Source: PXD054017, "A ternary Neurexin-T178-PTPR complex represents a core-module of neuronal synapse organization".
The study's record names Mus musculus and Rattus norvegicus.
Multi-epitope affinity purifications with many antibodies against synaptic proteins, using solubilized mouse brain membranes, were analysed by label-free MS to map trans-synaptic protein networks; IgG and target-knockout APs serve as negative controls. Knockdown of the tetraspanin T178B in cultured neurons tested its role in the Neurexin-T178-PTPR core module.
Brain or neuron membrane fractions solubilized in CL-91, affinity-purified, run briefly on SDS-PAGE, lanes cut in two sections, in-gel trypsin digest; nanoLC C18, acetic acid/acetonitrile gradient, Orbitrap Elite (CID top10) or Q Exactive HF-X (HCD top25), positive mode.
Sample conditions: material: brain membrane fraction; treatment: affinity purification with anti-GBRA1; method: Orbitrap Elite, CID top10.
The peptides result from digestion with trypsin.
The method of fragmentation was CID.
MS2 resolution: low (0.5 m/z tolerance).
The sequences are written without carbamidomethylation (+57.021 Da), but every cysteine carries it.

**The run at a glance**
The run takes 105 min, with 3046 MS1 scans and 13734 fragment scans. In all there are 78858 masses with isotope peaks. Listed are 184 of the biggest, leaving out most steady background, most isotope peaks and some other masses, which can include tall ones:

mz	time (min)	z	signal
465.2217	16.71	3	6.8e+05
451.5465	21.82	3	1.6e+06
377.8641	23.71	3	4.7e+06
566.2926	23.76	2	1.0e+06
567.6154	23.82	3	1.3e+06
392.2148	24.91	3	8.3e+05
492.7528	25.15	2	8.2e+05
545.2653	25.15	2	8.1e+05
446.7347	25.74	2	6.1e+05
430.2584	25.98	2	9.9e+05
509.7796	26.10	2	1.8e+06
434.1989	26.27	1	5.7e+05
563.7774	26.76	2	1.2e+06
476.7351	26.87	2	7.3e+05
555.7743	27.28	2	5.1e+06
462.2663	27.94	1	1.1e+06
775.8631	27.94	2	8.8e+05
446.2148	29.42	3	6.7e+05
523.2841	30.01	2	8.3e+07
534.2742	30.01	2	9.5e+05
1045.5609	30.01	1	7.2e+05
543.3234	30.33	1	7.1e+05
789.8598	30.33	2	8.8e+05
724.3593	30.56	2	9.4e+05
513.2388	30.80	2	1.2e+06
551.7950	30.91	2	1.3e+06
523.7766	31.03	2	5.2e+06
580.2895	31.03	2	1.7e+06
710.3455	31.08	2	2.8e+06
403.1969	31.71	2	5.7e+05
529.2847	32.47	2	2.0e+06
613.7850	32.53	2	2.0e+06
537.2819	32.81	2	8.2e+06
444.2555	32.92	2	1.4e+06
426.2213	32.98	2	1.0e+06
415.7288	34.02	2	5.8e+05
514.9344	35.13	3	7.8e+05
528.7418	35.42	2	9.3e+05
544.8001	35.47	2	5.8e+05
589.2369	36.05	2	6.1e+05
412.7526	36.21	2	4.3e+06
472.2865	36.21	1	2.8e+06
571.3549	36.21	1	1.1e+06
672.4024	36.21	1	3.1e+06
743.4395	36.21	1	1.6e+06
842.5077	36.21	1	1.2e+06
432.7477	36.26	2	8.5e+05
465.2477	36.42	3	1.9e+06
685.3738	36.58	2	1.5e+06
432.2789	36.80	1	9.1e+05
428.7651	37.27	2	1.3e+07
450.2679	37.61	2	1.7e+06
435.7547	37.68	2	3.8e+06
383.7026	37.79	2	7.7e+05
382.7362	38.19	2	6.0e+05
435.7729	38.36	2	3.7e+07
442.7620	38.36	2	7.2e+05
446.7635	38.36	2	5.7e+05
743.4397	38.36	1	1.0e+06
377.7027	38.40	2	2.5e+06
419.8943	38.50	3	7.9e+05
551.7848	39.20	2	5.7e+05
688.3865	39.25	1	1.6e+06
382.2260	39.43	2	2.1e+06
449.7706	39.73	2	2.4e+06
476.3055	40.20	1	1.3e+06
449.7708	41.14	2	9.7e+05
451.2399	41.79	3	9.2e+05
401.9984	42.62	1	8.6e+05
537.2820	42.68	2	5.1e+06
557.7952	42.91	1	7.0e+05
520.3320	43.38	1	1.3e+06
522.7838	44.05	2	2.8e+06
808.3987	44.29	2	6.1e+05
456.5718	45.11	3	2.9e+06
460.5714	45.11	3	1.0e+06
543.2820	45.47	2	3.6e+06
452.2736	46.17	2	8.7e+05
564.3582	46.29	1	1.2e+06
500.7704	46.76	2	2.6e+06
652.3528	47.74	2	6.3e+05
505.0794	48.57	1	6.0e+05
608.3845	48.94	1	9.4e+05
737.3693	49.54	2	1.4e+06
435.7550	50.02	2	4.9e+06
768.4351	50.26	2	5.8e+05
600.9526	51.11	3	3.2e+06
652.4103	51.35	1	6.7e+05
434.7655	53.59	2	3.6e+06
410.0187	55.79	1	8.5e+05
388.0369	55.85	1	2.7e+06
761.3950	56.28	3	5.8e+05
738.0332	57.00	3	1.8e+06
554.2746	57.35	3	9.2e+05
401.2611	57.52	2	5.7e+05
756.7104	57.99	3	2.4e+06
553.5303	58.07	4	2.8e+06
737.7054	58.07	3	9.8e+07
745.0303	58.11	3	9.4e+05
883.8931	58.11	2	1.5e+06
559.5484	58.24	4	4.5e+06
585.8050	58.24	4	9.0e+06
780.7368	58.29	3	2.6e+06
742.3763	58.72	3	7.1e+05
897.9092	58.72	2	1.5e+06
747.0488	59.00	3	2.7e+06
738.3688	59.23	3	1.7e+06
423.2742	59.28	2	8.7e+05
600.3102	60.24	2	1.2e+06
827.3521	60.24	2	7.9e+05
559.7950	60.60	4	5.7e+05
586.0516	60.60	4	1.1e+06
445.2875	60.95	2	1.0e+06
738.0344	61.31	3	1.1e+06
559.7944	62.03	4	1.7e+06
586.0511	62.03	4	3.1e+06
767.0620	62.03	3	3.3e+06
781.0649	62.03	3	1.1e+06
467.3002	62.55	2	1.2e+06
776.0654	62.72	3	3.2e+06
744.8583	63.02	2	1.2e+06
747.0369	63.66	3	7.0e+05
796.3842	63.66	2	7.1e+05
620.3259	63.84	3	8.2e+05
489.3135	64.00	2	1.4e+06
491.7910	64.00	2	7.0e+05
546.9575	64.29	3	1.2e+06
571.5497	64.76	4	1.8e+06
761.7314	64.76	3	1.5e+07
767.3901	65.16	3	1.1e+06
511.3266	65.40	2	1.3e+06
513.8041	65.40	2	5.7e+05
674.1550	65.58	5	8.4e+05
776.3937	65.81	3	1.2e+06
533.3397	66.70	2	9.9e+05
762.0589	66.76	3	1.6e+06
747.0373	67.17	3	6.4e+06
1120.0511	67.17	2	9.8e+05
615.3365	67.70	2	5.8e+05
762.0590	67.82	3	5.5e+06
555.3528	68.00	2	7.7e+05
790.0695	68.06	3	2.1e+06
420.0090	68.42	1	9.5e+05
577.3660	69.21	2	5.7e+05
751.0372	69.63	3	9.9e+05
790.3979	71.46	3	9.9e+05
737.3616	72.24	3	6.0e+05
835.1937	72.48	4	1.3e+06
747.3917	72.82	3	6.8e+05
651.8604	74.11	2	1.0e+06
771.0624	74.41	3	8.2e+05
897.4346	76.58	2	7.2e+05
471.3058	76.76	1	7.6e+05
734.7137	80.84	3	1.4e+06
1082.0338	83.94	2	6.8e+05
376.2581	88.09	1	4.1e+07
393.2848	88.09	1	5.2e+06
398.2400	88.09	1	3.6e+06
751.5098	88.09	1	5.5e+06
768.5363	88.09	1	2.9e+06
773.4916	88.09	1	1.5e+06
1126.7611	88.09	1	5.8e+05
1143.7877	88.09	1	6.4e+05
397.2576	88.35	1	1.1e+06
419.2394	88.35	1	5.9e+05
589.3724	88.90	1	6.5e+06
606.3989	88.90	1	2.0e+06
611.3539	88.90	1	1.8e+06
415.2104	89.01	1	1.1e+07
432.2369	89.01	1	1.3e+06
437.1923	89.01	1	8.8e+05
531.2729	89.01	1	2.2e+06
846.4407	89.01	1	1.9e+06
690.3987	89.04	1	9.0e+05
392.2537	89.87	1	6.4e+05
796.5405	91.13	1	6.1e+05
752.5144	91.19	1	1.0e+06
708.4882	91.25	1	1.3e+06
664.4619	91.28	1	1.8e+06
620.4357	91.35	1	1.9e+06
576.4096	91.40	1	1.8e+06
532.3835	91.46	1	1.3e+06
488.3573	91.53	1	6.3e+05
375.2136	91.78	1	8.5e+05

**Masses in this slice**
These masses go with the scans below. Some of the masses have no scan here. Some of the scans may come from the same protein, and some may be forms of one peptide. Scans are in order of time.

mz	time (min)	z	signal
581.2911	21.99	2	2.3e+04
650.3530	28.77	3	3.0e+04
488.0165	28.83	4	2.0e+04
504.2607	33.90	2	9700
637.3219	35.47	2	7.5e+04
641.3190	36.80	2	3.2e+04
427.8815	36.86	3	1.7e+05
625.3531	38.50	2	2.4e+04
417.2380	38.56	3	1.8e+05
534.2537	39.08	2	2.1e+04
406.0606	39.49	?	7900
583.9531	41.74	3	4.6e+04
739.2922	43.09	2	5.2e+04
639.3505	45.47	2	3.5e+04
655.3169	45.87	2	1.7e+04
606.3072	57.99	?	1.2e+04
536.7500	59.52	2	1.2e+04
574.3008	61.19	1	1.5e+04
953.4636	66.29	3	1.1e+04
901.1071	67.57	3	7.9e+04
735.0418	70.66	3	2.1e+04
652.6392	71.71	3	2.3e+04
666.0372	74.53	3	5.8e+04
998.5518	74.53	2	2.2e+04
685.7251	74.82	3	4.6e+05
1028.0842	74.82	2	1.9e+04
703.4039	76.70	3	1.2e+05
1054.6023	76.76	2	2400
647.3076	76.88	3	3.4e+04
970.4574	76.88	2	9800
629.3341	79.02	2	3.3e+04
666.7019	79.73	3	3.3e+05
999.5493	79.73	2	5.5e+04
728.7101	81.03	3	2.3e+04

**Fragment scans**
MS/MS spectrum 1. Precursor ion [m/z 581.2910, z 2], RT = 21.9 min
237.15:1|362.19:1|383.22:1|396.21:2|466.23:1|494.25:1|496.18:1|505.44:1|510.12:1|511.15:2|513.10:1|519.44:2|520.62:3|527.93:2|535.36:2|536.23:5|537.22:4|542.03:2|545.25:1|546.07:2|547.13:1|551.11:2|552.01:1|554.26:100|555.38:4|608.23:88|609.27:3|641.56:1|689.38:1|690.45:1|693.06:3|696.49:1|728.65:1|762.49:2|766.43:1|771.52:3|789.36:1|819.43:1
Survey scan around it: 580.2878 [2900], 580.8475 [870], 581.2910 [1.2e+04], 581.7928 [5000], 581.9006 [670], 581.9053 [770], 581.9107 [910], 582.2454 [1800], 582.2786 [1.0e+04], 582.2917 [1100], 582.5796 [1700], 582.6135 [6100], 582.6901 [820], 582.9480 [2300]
First choice: (+27.99)-NPRPDPGPAGR
Conf.: 0.80
Alternatives: other - 0.20
Identified fragments: 554.26 [y6]; 608.23 [b5]; 536.23 [y6-18]; 555.38 [y6 13C]; 609.27 [b5 13C]; 762.49 [b7]; 396.21 [b3]

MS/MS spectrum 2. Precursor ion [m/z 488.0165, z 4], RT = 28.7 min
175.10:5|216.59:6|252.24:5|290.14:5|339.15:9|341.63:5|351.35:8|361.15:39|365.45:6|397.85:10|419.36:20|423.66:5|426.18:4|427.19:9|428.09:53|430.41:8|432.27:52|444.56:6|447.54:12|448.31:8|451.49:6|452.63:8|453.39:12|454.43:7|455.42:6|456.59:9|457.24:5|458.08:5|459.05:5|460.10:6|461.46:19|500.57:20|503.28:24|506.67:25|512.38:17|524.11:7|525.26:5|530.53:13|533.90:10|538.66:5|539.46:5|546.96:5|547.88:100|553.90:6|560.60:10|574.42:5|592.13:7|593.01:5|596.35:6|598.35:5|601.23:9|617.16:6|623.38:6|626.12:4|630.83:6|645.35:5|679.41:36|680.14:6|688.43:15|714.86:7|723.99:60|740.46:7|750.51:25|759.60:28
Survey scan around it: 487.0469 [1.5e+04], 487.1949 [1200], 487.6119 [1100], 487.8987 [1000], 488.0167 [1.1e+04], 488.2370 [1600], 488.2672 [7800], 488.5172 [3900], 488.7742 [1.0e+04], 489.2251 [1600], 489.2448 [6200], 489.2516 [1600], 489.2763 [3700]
First choice: RPPPPRPPQAPPSAAAADR
Conf.: 0.99
Identified fragments: 547.88 [b10^2]; 723.99 [b14^2]; 428.09 [y9^2]; 432.27 [y4]; 361.15 [y3]; 679.41 [b13-18^2]; 759.60 [b15^2]; 750.51 [b15-18^2]; 503.28 [y5]; 419.36 [y9-18^2]; 512.38 [b9^2]; 688.43 [b13^2]; 530.53 [b16^3]; 533.90 [y16^3]; 290.14 [y2]; 175.10 [y1]; 574.42 [y6]

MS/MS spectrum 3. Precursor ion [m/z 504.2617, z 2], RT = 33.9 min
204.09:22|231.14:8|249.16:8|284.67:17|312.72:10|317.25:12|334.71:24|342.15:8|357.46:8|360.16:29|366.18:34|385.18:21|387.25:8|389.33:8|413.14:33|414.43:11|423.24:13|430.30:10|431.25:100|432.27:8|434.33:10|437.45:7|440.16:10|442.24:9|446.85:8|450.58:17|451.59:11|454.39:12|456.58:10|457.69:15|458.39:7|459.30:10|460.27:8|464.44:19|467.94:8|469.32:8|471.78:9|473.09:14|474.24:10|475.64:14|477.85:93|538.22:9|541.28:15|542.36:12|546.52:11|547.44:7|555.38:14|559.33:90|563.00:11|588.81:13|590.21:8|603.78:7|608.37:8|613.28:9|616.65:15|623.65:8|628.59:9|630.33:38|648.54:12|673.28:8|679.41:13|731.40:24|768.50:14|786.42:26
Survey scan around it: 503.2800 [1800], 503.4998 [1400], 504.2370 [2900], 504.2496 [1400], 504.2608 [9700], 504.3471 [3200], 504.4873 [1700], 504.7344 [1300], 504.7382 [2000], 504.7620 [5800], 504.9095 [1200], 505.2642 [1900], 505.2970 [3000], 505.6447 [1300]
First choice: EFTAQNLGK
Conf.: 0.99
Identified fragments: 431.25 [y4]; 559.33 [y5]; 630.33 [y6]; 366.18 [y7^2]; 360.16 [b3-18]; 731.40 [y7]; 204.09 [y2]; 317.25 [y3]; 613.28 [y6-17]; 432.27 [y4 13C]; 249.16 [a2]; 673.28 [b6-18]

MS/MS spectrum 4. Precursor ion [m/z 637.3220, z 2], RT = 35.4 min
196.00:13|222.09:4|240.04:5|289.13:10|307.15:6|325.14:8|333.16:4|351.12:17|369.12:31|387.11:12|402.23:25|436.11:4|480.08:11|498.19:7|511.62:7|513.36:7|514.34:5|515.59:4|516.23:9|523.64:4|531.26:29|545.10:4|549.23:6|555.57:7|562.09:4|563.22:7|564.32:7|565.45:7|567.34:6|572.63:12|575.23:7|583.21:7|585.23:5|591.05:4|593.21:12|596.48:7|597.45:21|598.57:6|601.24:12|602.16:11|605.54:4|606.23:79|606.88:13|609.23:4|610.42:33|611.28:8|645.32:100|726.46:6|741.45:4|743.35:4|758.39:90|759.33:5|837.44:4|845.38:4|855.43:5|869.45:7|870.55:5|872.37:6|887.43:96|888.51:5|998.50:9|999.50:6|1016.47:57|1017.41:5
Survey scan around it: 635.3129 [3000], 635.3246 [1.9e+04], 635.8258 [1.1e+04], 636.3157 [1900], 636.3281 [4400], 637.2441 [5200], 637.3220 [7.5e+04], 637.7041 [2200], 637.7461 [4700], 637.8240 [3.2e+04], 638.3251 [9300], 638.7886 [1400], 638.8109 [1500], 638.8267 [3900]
First choice: (+27.99)-TKEEINELNR
Conf.: 0.70
Alternatives: T(+27.99)KEEINELNR - 0.10; TK(+27.99)EEINELNR - 0.05
Too few site-determining ions to place the modification firmly.
Identified fragments, taking the likeliest candidate: 645.32 [y5]; 887.43 [y7]; 758.39 [y6]; 1016.47 [y8]; 369.12 [b3-18]; 531.26 [y4]; 402.23 [y3]; 572.63 [y9^2]; 387.11 [b3]; 289.13 [y2]; 998.50 [y8-18]; 516.23 [b4]; 498.19 [b4-18]; 869.45 [y7-18]; 872.37 [b7]; 240.04 [b2-18]; 759.33 [y6 13C]; 1017.41 [y8 13C]; 888.51 [y7 13C]; 855.43 [b7-17]; 743.35 [b6]; 741.45 [y6-17]

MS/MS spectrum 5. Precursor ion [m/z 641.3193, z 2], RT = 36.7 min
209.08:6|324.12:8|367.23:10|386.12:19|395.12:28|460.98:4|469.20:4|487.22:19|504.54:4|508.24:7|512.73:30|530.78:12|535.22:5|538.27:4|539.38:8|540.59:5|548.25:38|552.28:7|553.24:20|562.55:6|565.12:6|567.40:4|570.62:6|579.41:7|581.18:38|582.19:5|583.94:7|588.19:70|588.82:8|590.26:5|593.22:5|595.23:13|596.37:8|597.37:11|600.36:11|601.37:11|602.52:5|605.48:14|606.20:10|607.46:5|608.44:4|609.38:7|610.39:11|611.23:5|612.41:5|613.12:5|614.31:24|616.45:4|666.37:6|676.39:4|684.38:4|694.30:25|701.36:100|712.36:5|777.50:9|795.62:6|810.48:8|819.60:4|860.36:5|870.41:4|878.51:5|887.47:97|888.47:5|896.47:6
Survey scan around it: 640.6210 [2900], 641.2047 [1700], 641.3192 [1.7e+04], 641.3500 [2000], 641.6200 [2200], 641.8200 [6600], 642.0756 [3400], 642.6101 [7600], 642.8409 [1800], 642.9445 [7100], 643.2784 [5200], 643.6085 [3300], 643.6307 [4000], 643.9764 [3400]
First choice: ADAHWITTPNR
Conf.: 0.99
Identified fragments: 701.36 [y6]; 887.47 [y7]; 588.19 [y5]; 548.25 [y9^2]; 581.18 [b5]; 512.73 [y8^2]; 395.12 [b4]; 694.30 [b6]; 553.24 [a5]; 487.22 [y4]; 386.12 [y3]; 367.23 [a4]; 539.38 [y9-18^2]; 896.47 [b8]; 582.19 [b5 13C]; 888.47 [y7 13C]; 684.38 [y6-17]; 870.41 [y7-17]; 469.20 [y4-18]

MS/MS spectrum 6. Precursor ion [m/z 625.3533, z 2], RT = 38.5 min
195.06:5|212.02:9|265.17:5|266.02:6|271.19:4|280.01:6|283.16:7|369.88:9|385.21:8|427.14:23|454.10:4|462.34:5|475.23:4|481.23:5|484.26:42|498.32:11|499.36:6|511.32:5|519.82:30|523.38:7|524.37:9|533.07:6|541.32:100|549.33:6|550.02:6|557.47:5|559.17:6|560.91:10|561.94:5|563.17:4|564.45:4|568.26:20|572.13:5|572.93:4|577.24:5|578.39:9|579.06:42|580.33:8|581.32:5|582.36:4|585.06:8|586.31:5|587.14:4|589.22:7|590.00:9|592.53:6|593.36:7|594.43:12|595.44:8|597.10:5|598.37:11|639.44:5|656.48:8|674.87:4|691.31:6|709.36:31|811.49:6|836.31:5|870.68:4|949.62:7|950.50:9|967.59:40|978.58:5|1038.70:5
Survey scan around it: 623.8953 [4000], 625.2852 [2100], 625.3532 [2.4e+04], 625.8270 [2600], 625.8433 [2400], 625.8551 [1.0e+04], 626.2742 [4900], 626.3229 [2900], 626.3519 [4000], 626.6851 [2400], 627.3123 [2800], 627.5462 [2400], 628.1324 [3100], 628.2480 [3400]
First choice: NPAPTIDIRPR
Conf.: 0.99
Identified fragments: 541.32 [y4]; 484.26 [y8^2]; 967.59 [y8]; 709.36 [b7]; 519.82 [y9^2]; 568.26 [y10^2]; 594.43 [b6]; 212.02 [b2]; 950.50 [y8-17 or a9]; 524.37 [y4-17]; 656.48 [y5]; 949.62 [y8-18]; 523.38 [y4-18]; 283.16 [b3]; 266.02 [b3-17]; 691.31 [b7-18]; 1038.70 [y9]; 481.23 [b5]; 265.17 [b3-18]; 577.24 [b6-17]; 978.58 [b9]; 639.44 [y5-17]; 195.06 [b2-17]; 870.68 [y7]

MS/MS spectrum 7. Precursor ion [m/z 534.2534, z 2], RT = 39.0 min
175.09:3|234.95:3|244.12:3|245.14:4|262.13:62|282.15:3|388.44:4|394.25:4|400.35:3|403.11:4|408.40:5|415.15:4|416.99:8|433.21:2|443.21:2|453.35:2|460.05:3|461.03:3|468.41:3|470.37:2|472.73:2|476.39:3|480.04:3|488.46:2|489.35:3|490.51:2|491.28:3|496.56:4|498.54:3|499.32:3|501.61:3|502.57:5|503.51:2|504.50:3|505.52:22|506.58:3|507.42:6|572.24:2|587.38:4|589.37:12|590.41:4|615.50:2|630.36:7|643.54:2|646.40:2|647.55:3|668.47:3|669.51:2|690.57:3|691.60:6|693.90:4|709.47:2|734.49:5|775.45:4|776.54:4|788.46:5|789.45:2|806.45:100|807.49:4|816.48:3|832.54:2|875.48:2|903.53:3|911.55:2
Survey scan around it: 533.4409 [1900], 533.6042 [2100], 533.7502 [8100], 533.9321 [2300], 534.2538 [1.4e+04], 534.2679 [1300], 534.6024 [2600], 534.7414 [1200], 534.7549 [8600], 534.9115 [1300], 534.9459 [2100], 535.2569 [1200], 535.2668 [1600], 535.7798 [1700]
First choice: FSWGGRDSR
Conf.: 0.99
Identified fragments: 806.45 [b7]; 262.13 [y2]; 416.99 [y7^2]; 630.36 [y6-17]; 788.46 [b7-18]; 807.49 [b7 13C]; 816.48 [y7-17]; 647.55 [y6]; 175.09 [y1]; 903.53 [y8-17]; 875.48 [b8-18]

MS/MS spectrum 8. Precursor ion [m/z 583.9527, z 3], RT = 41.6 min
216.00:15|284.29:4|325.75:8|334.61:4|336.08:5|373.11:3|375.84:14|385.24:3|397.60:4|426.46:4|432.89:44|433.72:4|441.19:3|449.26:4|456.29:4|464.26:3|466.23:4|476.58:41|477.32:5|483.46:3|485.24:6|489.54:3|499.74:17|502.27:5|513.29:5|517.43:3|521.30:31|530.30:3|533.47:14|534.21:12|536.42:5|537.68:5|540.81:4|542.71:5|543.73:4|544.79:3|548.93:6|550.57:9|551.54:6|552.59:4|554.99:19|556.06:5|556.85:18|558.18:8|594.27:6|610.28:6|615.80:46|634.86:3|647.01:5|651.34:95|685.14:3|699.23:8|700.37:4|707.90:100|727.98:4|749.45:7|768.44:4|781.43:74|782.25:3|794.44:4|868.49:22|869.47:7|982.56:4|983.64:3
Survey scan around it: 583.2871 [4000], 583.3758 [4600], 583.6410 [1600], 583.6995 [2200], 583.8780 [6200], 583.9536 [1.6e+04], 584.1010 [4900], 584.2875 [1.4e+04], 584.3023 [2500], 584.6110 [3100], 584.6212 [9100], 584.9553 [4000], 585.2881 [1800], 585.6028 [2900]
First choice: STM(+15.99)LAYDASSIQYRK
Conf.: 0.99
Identified fragments: 707.90 [y12^2]; 651.34 [y11^2]; 781.43 [y13^2]; 615.80 [y10^2]; 476.58 [y8^2]; 521.30 [y13^3]; 554.99 [y14^3]; 534.21 [y9^2]; 699.23 [y12-18^2]; 594.27 [y4]; 336.08 [b3]; 502.27 [b5-18]; 449.26 [b4]; 794.44 [y6]

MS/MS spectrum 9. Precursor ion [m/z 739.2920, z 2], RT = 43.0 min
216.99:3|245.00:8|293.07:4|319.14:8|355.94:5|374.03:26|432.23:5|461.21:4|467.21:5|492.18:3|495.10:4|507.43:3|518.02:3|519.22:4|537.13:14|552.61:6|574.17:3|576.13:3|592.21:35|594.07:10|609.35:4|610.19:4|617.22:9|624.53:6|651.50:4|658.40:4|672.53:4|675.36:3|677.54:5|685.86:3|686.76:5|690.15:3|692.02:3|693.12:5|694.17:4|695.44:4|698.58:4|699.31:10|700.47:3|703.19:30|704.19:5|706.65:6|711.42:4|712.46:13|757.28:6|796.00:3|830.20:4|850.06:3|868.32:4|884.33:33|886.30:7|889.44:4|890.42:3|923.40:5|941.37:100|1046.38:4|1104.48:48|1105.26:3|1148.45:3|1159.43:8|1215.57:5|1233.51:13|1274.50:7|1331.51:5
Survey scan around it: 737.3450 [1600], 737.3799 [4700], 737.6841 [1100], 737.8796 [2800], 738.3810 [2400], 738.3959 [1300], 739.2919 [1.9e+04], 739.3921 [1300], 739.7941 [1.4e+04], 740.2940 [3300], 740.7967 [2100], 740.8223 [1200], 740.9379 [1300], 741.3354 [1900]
First choice: DEEYGYECLDGK
Conf.: 0.99
Identified fragments: 941.37 [y8]; 1104.48 [y9]; 592.21 [y5]; 884.33 [y7]; 374.03 [b3]; 537.13 [b4]; 1233.51 [y10]; 594.07 [b5]; 617.22 [y10^2]; 245.00 [b2]; 1159.43 [b9]; 319.14 [y3]; 1274.50 [b10]; 886.30 [b7]; 757.28 [b6]; 923.40 [y8-18]; 432.23 [y4]; 1331.51 [b11]; 1215.57 [y10-18]; 1046.38 [b8]; 519.22 [b4-18]; 868.32 [b7-18]; 576.13 [b5-18]; 574.17 [y5-18]; 216.99 [a2]

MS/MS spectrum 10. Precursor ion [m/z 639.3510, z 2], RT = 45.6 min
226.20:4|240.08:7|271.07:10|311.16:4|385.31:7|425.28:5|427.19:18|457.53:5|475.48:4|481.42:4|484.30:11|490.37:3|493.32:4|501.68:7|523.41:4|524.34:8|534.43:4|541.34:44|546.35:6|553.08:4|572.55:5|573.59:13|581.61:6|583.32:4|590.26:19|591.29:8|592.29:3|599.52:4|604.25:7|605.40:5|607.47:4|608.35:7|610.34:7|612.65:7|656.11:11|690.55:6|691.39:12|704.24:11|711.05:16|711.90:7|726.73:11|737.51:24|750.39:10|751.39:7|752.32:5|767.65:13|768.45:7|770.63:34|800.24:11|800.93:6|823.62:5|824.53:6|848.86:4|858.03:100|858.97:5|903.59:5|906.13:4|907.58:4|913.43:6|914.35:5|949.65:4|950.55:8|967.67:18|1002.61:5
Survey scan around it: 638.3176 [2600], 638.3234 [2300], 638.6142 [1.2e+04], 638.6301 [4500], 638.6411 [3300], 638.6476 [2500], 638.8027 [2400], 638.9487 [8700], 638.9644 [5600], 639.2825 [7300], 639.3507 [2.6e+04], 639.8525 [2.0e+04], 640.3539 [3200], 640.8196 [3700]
Relative to scan 6, this peptide measures about 28.00 Da heavier. Shared peaks include that scan's y4, y8 and y8^2. Moved by the same mass: that scan's b2 to 240.08, b3 to 311.16, b7 to 737.51.
First choice: (+27.99)-NPAPTIDIRPR
Conf.: 0.85
Alternatives: other - 0.15
Identified fragments: 541.34 [y4]; 737.51 [b7]; 967.67 [y8]; 484.30 [y8^2]; 524.34 [y4-17]; 950.55 [y8-17]; 604.25 [b6-18]; 240.08 [b2]; 311.16 [b3]; 949.65 [y8-18]; 523.41 [y4-18]

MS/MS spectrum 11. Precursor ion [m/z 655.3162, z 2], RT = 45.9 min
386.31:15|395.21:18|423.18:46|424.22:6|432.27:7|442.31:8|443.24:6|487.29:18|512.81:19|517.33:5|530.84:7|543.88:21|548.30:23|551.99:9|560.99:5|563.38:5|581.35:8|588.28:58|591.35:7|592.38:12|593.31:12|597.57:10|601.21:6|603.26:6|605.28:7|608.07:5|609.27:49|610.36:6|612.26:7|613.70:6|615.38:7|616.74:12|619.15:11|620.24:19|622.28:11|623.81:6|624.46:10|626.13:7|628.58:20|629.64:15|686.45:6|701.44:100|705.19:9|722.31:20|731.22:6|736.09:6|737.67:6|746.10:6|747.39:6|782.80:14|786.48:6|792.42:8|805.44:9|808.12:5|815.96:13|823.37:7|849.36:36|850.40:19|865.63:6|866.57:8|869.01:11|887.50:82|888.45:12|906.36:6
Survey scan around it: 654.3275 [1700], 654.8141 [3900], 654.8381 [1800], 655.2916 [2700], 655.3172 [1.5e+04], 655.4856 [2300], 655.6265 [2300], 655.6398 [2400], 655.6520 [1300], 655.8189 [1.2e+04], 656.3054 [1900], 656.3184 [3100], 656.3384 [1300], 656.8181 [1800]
Relative to scan 5, this peptide measures about 27.99 Da heavier. The peaks in common include that scan's y3, y4, y5, y6, y7, y8^2 and y9^2. Shifted by that mass: scan 5's b4 to 423.18, b5 to 609.27, b6 to 722.31.
First choice: (+27.99)-ADAHWITTPNR
Conf.: 0.85
Alternatives: other - 0.15
Identified fragments: 701.44 [y6]; 887.50 [y7]; 588.28 [y5]; 609.27 [b5]; 423.18 [b4]; 548.30 [y9^2]; 722.31 [b6]; 512.81 [y8^2]; 487.29 [y4]; 395.21 [a4]; 386.31 [y3]; 888.45 [y7 13C]; 805.44 [b7-18]; 823.37 [b7]; 591.35 [b5-18]; 906.36 [b8-18]; 424.22 [b4 13C]; 610.36 [b5 13C]

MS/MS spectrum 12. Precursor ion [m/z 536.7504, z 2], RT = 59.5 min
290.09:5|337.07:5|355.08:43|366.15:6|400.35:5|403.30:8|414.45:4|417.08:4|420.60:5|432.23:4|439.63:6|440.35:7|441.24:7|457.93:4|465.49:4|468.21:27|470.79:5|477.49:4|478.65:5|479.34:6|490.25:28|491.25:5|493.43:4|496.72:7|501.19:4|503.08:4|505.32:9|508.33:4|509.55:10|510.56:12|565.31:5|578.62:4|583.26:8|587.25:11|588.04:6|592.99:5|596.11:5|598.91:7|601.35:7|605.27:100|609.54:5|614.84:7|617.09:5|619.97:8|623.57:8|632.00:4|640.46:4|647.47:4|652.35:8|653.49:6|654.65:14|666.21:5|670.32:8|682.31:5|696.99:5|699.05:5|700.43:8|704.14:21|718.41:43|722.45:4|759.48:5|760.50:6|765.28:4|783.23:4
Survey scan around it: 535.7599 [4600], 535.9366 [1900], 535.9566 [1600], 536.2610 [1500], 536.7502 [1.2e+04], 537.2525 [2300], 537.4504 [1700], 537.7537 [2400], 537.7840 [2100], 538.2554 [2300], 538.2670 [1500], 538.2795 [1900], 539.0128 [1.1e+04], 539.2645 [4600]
First choice: (+27.99)-YYLDSLDR
Conf.: 0.80
Alternatives: other - 0.20
Identified fragments: 605.27 [y5]; 718.41 [y6]; 355.08 [b2]; 490.25 [y4]; 468.21 [b3]; 587.25 [y5-18]; 670.32 [b5]; 583.26 [b4]; 403.30 [y3]; 652.35 [b5-18]; 290.09 [y2]; 337.07 [b2-18]; 491.25 [y4 13C]; 565.31 [b4-18]

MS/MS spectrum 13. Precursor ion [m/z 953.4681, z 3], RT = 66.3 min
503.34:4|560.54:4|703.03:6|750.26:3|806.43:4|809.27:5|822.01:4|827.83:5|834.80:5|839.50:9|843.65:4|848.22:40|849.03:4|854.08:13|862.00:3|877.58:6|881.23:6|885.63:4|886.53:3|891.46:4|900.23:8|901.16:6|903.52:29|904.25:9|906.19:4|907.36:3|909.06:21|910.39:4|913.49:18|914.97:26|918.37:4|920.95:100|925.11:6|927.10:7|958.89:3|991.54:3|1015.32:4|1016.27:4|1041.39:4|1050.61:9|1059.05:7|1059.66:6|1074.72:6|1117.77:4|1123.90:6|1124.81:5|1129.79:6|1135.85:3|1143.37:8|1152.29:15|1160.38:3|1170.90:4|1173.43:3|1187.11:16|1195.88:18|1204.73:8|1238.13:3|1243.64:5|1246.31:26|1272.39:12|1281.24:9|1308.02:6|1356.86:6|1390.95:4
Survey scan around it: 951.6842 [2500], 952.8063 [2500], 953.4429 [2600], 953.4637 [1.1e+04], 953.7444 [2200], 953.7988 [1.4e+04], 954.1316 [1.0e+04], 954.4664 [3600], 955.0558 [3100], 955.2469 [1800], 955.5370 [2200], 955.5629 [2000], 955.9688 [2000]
First choice: S(+79.97)LSTSGESLYHVLGLDKNATSDDIKK
Conf.: 0.70
Alternatives: SLS(+79.97)TSGESLYHVLGLDKNATSDDIKK - 0.25
Too few site-determining ions to place the modification firmly.
Identified fragments, taking the likeliest candidate: 920.95 [precursor-98^3]; 1246.31 [y23^2]; 1195.88 [y22^2]; 1187.11 [b23-98^2 or y22-17^2]; 1152.29 [y21^2]; 1143.37 [y21-18^2]; 1059.05 [y19^2]; 703.03 [y13^2]; 1129.79 [b22-98^2]; 885.63 [b17-98^2]; 806.43 [y7]; 503.34 [y4]

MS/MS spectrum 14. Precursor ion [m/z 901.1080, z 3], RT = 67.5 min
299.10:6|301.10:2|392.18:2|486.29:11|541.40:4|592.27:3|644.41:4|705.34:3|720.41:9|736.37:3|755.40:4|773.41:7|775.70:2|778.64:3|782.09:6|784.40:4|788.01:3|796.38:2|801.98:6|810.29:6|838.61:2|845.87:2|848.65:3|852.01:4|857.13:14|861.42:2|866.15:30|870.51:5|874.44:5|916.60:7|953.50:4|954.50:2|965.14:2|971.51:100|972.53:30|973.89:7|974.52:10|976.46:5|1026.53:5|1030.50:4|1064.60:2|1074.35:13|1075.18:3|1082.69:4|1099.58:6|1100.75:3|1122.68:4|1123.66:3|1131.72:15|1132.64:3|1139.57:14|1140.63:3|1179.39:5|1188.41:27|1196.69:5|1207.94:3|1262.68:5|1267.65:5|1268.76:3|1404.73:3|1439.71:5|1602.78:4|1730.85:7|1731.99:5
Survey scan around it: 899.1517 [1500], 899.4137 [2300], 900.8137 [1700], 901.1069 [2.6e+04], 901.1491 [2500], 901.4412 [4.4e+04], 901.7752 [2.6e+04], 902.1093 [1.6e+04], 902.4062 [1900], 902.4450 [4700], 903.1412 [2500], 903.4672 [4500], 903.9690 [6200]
First choice: YYLDSLDRIGAGDYQPTEQDILR
Conf.: 0.99
Identified fragments: 971.51 [y8]; 972.53 [y8 13C]; 866.15 [b15^2]; 1188.41 [y21^2]; 1131.72 [y20^2]; 857.13 [b15-18^2]; 1139.57 [b9]; 1074.35 [y19^2]; 486.29 [y8^2]; 720.41 [b13^2]; 773.41 [y6]; 973.89 [y17^2]; 916.60 [y16^2]; 1730.85 [b15]; 782.09 [y14^2]; 299.10 [a2]; 1099.58 [y9]; 801.98 [b14^2]; 874.44 [y7]; 1026.53 [b8]; 870.51 [b7]; 1731.99 [b15 13C]; 1439.71 [b13]; 1262.68 [y10]; 1267.65 [b11]; 1196.69 [b10]; 953.50 [y8-18]; 644.41 [y5]; 1030.50 [y18^2]; 1602.78 [b14]; 1100.75 [y9 13C]; 1140.63 [b9 13C]; 1268.76 [b11 13C]; 838.61 [y15^2]

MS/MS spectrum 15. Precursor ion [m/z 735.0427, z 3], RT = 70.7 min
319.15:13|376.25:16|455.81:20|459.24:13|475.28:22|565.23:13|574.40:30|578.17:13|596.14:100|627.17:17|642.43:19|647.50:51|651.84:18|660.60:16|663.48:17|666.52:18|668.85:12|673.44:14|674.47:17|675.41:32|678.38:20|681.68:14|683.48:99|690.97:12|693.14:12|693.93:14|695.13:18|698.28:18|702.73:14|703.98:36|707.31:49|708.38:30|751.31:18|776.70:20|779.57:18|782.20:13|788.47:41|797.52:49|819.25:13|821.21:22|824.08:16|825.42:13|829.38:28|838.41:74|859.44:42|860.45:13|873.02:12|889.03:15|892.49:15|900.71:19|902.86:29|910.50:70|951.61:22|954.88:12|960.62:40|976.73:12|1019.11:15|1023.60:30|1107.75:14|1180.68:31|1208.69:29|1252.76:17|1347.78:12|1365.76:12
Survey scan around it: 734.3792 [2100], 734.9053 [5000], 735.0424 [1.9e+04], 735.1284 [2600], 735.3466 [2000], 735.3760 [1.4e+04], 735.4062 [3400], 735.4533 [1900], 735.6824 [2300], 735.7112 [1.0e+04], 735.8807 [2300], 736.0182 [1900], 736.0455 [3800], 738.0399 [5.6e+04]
First choice: VPEGDVTVILN(+0.98)NLLEGYDNK
Conf.: 0.50
Alternatives: VPEGDVTVILNN(+0.98)LLEGYDNK - 0.35
Too few site-determining ions to place the modification firmly.
Identified fragments, taking the likeliest candidate: 596.14 [y5]; 683.48 [b13^2]; 838.41 [y7]; 910.50 [b9]; 647.50 [y11^2]; 797.52 [b8]; 703.98 [y12^2]; 1180.68 [y10]; 1023.60 [b10]; 951.61 [y8]; 698.28 [b7]; 674.47 [b13-18^2]; 1252.76 [b12]; 627.17 [b12^2]; 824.08 [b16-18^2]; 376.25 [y3]; 892.49 [b9-18]; 1347.78 [b13-18]; 1365.76 [b13]

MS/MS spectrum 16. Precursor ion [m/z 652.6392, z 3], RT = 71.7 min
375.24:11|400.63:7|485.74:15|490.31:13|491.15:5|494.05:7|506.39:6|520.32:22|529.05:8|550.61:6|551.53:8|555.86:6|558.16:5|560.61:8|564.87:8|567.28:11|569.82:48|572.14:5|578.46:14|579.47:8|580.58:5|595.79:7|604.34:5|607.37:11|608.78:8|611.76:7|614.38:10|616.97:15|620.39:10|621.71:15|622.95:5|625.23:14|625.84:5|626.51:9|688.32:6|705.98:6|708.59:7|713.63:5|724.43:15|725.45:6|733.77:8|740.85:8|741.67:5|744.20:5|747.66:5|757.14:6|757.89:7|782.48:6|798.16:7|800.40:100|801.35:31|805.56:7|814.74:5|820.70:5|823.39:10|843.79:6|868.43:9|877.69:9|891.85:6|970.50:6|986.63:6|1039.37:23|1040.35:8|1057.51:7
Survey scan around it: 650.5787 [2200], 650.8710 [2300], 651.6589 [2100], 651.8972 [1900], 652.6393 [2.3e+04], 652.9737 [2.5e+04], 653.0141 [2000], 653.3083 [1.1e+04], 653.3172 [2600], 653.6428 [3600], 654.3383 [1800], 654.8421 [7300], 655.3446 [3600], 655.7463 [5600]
First choice: TTSGDYVVM(+15.99)SVYFDLSR
Conf.: 0.99
Identified fragments: 800.40 [y6]; 569.82 [b11-18^2]; 801.35 [y6 13C]; 520.32 [b10-18^2]; 485.74 [b9^2]; 724.43 [b7]; 616.97 [y10^2]; 625.23 [b6]; 490.31 [y4]; 567.28 [y9^2]; 375.24 [y3]; 620.39 [y5-17]; 823.39 [b8]; 868.43 [y15-18^2]; 877.69 [y15^2]; 733.77 [b13^2]; 1057.51 [b10]; 986.63 [y8]; 970.50 [b9]; 725.45 [b7 13C]; 491.15 [y4 13C]

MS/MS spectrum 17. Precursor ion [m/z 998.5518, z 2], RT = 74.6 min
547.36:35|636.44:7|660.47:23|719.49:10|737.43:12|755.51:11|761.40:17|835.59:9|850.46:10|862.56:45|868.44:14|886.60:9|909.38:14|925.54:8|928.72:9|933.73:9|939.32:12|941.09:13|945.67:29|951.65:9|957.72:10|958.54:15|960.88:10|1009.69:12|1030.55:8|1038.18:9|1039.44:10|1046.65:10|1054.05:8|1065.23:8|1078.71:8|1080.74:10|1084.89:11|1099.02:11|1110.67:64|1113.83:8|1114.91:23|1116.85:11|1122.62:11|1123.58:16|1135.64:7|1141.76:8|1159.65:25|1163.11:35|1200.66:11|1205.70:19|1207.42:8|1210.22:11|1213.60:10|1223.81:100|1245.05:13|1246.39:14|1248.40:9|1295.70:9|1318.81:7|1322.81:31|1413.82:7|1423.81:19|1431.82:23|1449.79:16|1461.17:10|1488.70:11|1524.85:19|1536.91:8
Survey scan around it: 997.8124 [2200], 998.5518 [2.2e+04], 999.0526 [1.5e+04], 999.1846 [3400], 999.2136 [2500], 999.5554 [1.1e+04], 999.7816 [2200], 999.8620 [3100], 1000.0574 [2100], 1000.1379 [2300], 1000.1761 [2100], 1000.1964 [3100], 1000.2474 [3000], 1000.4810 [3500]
First choice: TSLGITTVLTM(+15.99)TTLSTIAR
Conf.: 0.99
Identified fragments: 1223.81 [y11]; 1110.67 [y10]; 862.56 [y8]; 547.36 [y5]; 1322.81 [y12]; 660.47 [y6]; 1431.82 [b14-18]; 1205.70 [y11-18]; 1423.81 [y13]; 1524.85 [y14]; 761.40 [y7]; 1449.79 [b14]; 1009.69 [y9]; 755.51 [b8-18]; 886.60 [b9]; 1536.91 [b15]; 1318.81 [b13-18]

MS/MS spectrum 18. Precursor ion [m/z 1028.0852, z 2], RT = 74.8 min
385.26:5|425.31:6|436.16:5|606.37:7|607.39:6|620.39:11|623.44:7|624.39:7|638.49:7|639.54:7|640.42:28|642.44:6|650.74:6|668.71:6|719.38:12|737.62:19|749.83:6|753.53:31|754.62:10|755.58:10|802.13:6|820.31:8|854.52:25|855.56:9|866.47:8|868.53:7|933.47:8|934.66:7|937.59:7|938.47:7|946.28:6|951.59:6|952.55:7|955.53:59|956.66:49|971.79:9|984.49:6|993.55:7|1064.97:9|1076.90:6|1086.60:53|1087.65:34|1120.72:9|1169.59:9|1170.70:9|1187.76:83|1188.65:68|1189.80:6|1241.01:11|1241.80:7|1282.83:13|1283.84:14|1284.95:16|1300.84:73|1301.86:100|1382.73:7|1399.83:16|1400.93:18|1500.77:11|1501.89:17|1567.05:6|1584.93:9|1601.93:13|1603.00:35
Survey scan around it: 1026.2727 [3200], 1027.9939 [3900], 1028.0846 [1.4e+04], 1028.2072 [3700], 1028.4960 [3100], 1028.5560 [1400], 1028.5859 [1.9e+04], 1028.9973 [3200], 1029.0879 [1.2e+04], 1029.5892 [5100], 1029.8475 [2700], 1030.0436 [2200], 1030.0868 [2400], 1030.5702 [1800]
First choice: VALGITTVLTMTTINTHLR
Conf.: 0.99
Identified fragments: 1187.76 [y10]; 1300.84 [y11]; 1188.65 [y10 13C]; 955.53 [y8]; 1086.60 [y9]; 1603.00 [a16]; 1087.65 [y9 13C]; 753.53 [y6]; 640.42 [y5]; 854.52 [y7]; 737.62 [b8-18]; 1400.93 [y12 13C]; 1501.89 [a15]; 1399.83 [y12]; 1601.93 [y14]; 1282.83 [y11-18]; 1500.77 [y13]; 755.58 [b8]; 754.62 [y6 13C]; 1170.70 [y10-17]; 1169.59 [y10-18]; 855.56 [y7 13C]; 1584.93 [y14-17]; 1382.73 [y12-17]; 938.47 [y8-17]; 937.59 [y8-18]; 623.44 [y5-17]; 868.53 [b9]; 638.49 [b7-18]; 951.59 [b10-18]; 425.31 [y3]

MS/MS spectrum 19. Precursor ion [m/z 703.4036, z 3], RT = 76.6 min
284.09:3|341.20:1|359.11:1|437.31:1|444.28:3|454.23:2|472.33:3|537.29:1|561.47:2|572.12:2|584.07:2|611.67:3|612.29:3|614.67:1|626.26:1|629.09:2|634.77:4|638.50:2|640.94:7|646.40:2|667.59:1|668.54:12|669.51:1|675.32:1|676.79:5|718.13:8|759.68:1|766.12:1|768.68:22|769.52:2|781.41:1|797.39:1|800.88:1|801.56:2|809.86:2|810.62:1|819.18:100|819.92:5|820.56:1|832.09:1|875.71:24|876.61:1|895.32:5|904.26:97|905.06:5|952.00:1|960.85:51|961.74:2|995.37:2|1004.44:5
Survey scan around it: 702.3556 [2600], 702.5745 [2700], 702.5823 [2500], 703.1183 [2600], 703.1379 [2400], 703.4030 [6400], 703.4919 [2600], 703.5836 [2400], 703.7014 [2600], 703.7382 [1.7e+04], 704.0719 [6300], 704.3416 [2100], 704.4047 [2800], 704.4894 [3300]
First choice: TSLGITTVLTMTTLSTIARK
Conf.: 0.99
Identified fragments: 819.18 [y15^2]; 904.26 [y17^2]; 960.85 [y18^2]; 875.71 [y16^2]; 768.68 [y14^2]; 668.54 [y12^2]; 718.13 [y13^2]; 640.94 [y18^3]; 284.09 [b3-18]; 472.33 [b5]; 454.23 [b5-18]

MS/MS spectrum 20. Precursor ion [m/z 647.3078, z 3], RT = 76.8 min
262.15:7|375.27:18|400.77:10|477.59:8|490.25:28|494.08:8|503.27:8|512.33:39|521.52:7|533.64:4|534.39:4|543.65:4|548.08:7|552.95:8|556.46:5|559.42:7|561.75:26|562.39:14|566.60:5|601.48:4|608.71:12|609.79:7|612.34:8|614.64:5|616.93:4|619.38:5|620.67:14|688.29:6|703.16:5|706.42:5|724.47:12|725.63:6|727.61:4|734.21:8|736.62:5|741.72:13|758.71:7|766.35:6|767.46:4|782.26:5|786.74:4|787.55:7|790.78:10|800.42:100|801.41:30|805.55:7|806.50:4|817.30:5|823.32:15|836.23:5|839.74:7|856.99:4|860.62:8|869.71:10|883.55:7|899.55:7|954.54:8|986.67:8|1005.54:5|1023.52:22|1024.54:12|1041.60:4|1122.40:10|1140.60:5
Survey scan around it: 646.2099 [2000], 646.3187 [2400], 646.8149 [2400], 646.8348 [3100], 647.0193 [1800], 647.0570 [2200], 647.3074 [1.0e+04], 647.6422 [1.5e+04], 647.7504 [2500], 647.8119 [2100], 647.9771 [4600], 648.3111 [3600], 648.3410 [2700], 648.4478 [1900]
Compared with scan 16, the neutral mass is about 15.99 Da lighter. The peaks in common include that scan's b7, b8, y3, y4, y6 and y8. Shifted by that mass, divided by the ion's charge: that scan's b9 to 954.54, b10 to 1041.60, y9^2 to 559.42, y10^2 to 608.71, y15^2 to 869.71.
First choice: TTSGDYVVMSVYFDLSR
Conf.: 0.99
Identified fragments: 800.42 [y6]; 512.33 [b10-18^2]; 801.41 [y6 13C]; 490.25 [y4]; 561.75 [b11-18^2]; 1023.52 [b10-18]; 375.27 [y3]; 823.32 [b8]; 608.71 [y10^2]; 1024.54 [b10-18 13C]; 724.47 [b7]; 400.77 [y6^2]; 869.71 [y15^2]; 986.67 [y8]; 954.54 [b9]; 883.55 [b16^2]; 559.42 [y9^2]; 899.55 [y7]; 725.63 [b7 13C]; 619.38 [y5-18]; 706.42 [b7-18]; 1140.60 [b11]; 1041.60 [b10]

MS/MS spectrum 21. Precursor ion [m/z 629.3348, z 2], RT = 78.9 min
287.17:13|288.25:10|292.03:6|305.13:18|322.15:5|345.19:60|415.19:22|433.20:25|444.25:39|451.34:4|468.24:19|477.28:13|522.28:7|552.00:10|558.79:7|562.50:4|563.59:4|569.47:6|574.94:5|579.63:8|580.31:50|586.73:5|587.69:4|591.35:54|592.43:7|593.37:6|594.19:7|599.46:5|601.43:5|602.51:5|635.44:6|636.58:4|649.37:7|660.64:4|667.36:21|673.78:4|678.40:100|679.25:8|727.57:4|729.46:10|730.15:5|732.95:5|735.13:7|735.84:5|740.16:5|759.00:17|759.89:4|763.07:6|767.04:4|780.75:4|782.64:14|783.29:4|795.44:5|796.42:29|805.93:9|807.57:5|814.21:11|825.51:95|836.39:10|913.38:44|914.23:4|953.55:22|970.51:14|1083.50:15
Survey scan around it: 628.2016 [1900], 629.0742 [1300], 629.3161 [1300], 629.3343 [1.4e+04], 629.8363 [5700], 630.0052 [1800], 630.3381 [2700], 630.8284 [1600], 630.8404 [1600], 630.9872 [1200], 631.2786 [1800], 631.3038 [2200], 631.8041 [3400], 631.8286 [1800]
First choice: (+27.99)-LYQFSFVGLR
Conf.: 0.90
Identified fragments: 678.40 [y6]; 825.51 [y7]; 345.19 [y3]; 591.35 [y5]; 580.31 [b4]; 913.38 [b7]; 444.25 [y4]; 796.42 [b6-18]; 433.20 [b3]; 953.55 [y8]; 415.19 [b3-18]; 667.36 [b5]; 468.24 [y8-18^2]; 305.13 [b2]; 1083.50 [b9]; 970.51 [b8]; 287.17 [b2-18]; 477.28 [y8^2]; 288.25 [y2]; 679.25 [y6 13C]; 649.37 [b5-18]; 592.43 [y5 13C]; 558.79 [y9^2]; 914.23 [b7 13C]

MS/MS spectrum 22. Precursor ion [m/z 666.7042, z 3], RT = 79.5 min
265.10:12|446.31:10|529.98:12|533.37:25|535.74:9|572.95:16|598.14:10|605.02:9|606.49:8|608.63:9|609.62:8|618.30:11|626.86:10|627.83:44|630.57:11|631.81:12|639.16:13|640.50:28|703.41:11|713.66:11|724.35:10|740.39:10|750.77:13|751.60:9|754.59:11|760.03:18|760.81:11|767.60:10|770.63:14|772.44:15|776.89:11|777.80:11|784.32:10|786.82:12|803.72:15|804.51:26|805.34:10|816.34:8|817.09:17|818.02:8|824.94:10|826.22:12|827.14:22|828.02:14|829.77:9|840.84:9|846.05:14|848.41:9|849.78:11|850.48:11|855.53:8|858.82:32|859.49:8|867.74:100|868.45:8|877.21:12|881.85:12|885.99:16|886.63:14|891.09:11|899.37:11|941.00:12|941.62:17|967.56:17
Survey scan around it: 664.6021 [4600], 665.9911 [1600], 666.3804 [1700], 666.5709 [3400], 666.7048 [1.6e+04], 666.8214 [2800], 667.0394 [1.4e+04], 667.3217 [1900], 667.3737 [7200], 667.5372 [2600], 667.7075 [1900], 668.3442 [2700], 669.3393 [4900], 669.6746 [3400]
First choice: NINIGDLNIKVPNLSQFV
Conf.: 0.99
Identified fragments: 867.74 [b16^2]; 858.82 [b16-18^2]; 804.51 [y7]; 760.03 [b14^2]; 967.56 [b9]; 572.95 [y10^2]; 885.99 [y16^2]; 772.44 [y14^2]; 803.72 [b15^2]; 265.10 [y2]; 941.00 [b17^2]; 703.41 [b13^2]; 740.39 [b7]; 805.34 [y7 13C]; 598.14 [b11^2]

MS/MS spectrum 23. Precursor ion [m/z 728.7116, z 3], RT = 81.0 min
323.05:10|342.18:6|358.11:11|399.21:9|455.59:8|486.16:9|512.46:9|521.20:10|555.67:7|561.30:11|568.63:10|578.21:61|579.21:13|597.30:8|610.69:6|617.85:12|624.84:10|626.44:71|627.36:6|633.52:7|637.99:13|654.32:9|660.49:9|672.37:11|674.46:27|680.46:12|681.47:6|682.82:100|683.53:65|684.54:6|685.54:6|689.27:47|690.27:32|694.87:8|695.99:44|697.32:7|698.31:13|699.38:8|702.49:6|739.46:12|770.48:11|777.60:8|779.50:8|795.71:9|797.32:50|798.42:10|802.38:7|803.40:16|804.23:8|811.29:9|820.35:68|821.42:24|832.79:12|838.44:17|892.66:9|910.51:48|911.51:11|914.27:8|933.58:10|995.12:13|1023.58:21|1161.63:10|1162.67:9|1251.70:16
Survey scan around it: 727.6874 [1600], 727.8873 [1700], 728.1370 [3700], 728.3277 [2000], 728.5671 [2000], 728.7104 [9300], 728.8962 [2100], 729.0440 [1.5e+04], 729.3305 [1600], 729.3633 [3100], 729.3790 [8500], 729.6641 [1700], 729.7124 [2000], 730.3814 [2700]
First choice: VPEGDVTVILNNLLEGYD(-18.01)NK
Conf.: 0.85
Alternatives: other - 0.15
Identified fragments: 682.82 [b13^2]; 626.44 [b12^2]; 820.35 [y7]; 578.21 [y5]; 797.32 [b8]; 910.51 [b9]; 689.27 [y6-18]; 821.42 [y7 13C]; 1023.58 [b10]; 1251.70 [b12]; 637.99 [y11^2]; 698.31 [b7]; 739.46 [b14^2]; 358.11 [y3]; 911.51 [b9 13C]; 933.58 [y8]; 798.42 [b8 13C]; 521.20 [y4]; 1161.63 [y10]; 512.46 [b10^2]; 1162.67 [y10 13C]; 597.30 [b6]; 914.27 [b17^2]; 779.50 [b8-18]; 802.38 [y7-18]

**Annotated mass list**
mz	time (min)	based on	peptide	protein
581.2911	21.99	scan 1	(+27.99)-NPRPDPGPAGR (uncertain)	Nlgn4l, if the peptide is right
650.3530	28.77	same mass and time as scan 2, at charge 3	RPPPPRPPQAPPSAAAADR	Nlgn4l
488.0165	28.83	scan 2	RPPPPRPPQAPPSAAAADR	Nlgn4l
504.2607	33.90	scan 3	EFTAQNLGK	Eif3h
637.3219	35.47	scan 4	(+27.99)-TKEEINELNR (site uncertain)	-
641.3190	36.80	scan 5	ADAHWITTPNR	Gabrg2
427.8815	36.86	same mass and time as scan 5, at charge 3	ADAHWITTPNR	Gabrg2
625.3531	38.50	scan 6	NPAPTIDIRPR	Gabrg2
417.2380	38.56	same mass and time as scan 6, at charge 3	NPAPTIDIRPR	Gabrg2
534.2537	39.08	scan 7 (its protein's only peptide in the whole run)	FSWGGRDSR	Mbp (rests on one peptide)
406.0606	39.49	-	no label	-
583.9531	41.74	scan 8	STM(+15.99)LAYDASSIQYRK	Gabrb2
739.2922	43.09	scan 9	DEEYGYECLDGK	Gabrg2
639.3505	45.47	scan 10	(+27.99)-NPAPTIDIRPR	Gabrg2
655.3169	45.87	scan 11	(+27.99)-ADAHWITTPNR	Gabrg2
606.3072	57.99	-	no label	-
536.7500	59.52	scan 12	(+27.99)-YYLDSLDR (uncertain)	Gnao1, if the peptide is right
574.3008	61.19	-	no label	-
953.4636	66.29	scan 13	S(+79.97)LSTSGESLYHVLGLDKNATSDDIKK (site uncertain)	Dnajc5
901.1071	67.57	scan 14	YYLDSLDRIGAGDYQPTEQDILR	Gnao1
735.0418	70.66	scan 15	VPEGDVTVILN(+0.98)NLLEGYDNK (site uncertain)	Gabrg2
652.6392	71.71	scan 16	TTSGDYVVM(+15.99)SVYFDLSR	Gabrg2
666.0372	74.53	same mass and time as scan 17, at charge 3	TSLGITTVLTM(+15.99)TTLSTIAR	Gabrg2 (or a close relative)
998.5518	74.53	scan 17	TSLGITTVLTM(+15.99)TTLSTIAR	Gabrg2 (or a close relative)
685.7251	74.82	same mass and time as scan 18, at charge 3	VALGITTVLTMTTINTHLR	Gabrb2 (or a close relative)
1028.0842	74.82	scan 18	VALGITTVLTMTTINTHLR	Gabrb2 (or a close relative)
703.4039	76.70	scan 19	TSLGITTVLTMTTLSTIARK	Gabrg2 (or a close relative)
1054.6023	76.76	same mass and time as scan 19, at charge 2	TSLGITTVLTMTTLSTIARK	Gabrg2 (or a close relative)
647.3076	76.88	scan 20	TTSGDYVVMSVYFDLSR	Gabrg2
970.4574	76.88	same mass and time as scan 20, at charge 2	TTSGDYVVMSVYFDLSR	Gabrg2
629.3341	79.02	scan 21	(+27.99)-LYQFSFVGLR	Gabrg2
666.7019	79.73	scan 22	NINIGDLNIKVPNLSQFV	Ap3s2
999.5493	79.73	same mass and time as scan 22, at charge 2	NINIGDLNIKVPNLSQFV	Ap3s2
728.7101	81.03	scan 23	VPEGDVTVILNNLLEGYD(-18.01)NK	Gabrg2

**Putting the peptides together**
- Scans 5, 9, 11, 15, 16, 17, 19, 20, 21 and 23: 7 peptides of Gamma-aminobutyric acid receptor subunit gamma-2 (Gabrg2, P22723). These scans cover residues 60-79, 157-167, 236-245, 253-269, 304-323 and 408-419 of its 474 residues. 2 of the peptides could also come from a close relative.
- Scans 8 and 18: 2 peptides of Gamma-aminobutyric acid receptor subunit beta-2 (Gabrb2, P63137). These scans cover residues 275-293 and 429-443 of its 512 residues. 1 of the peptides could also come from a close relative.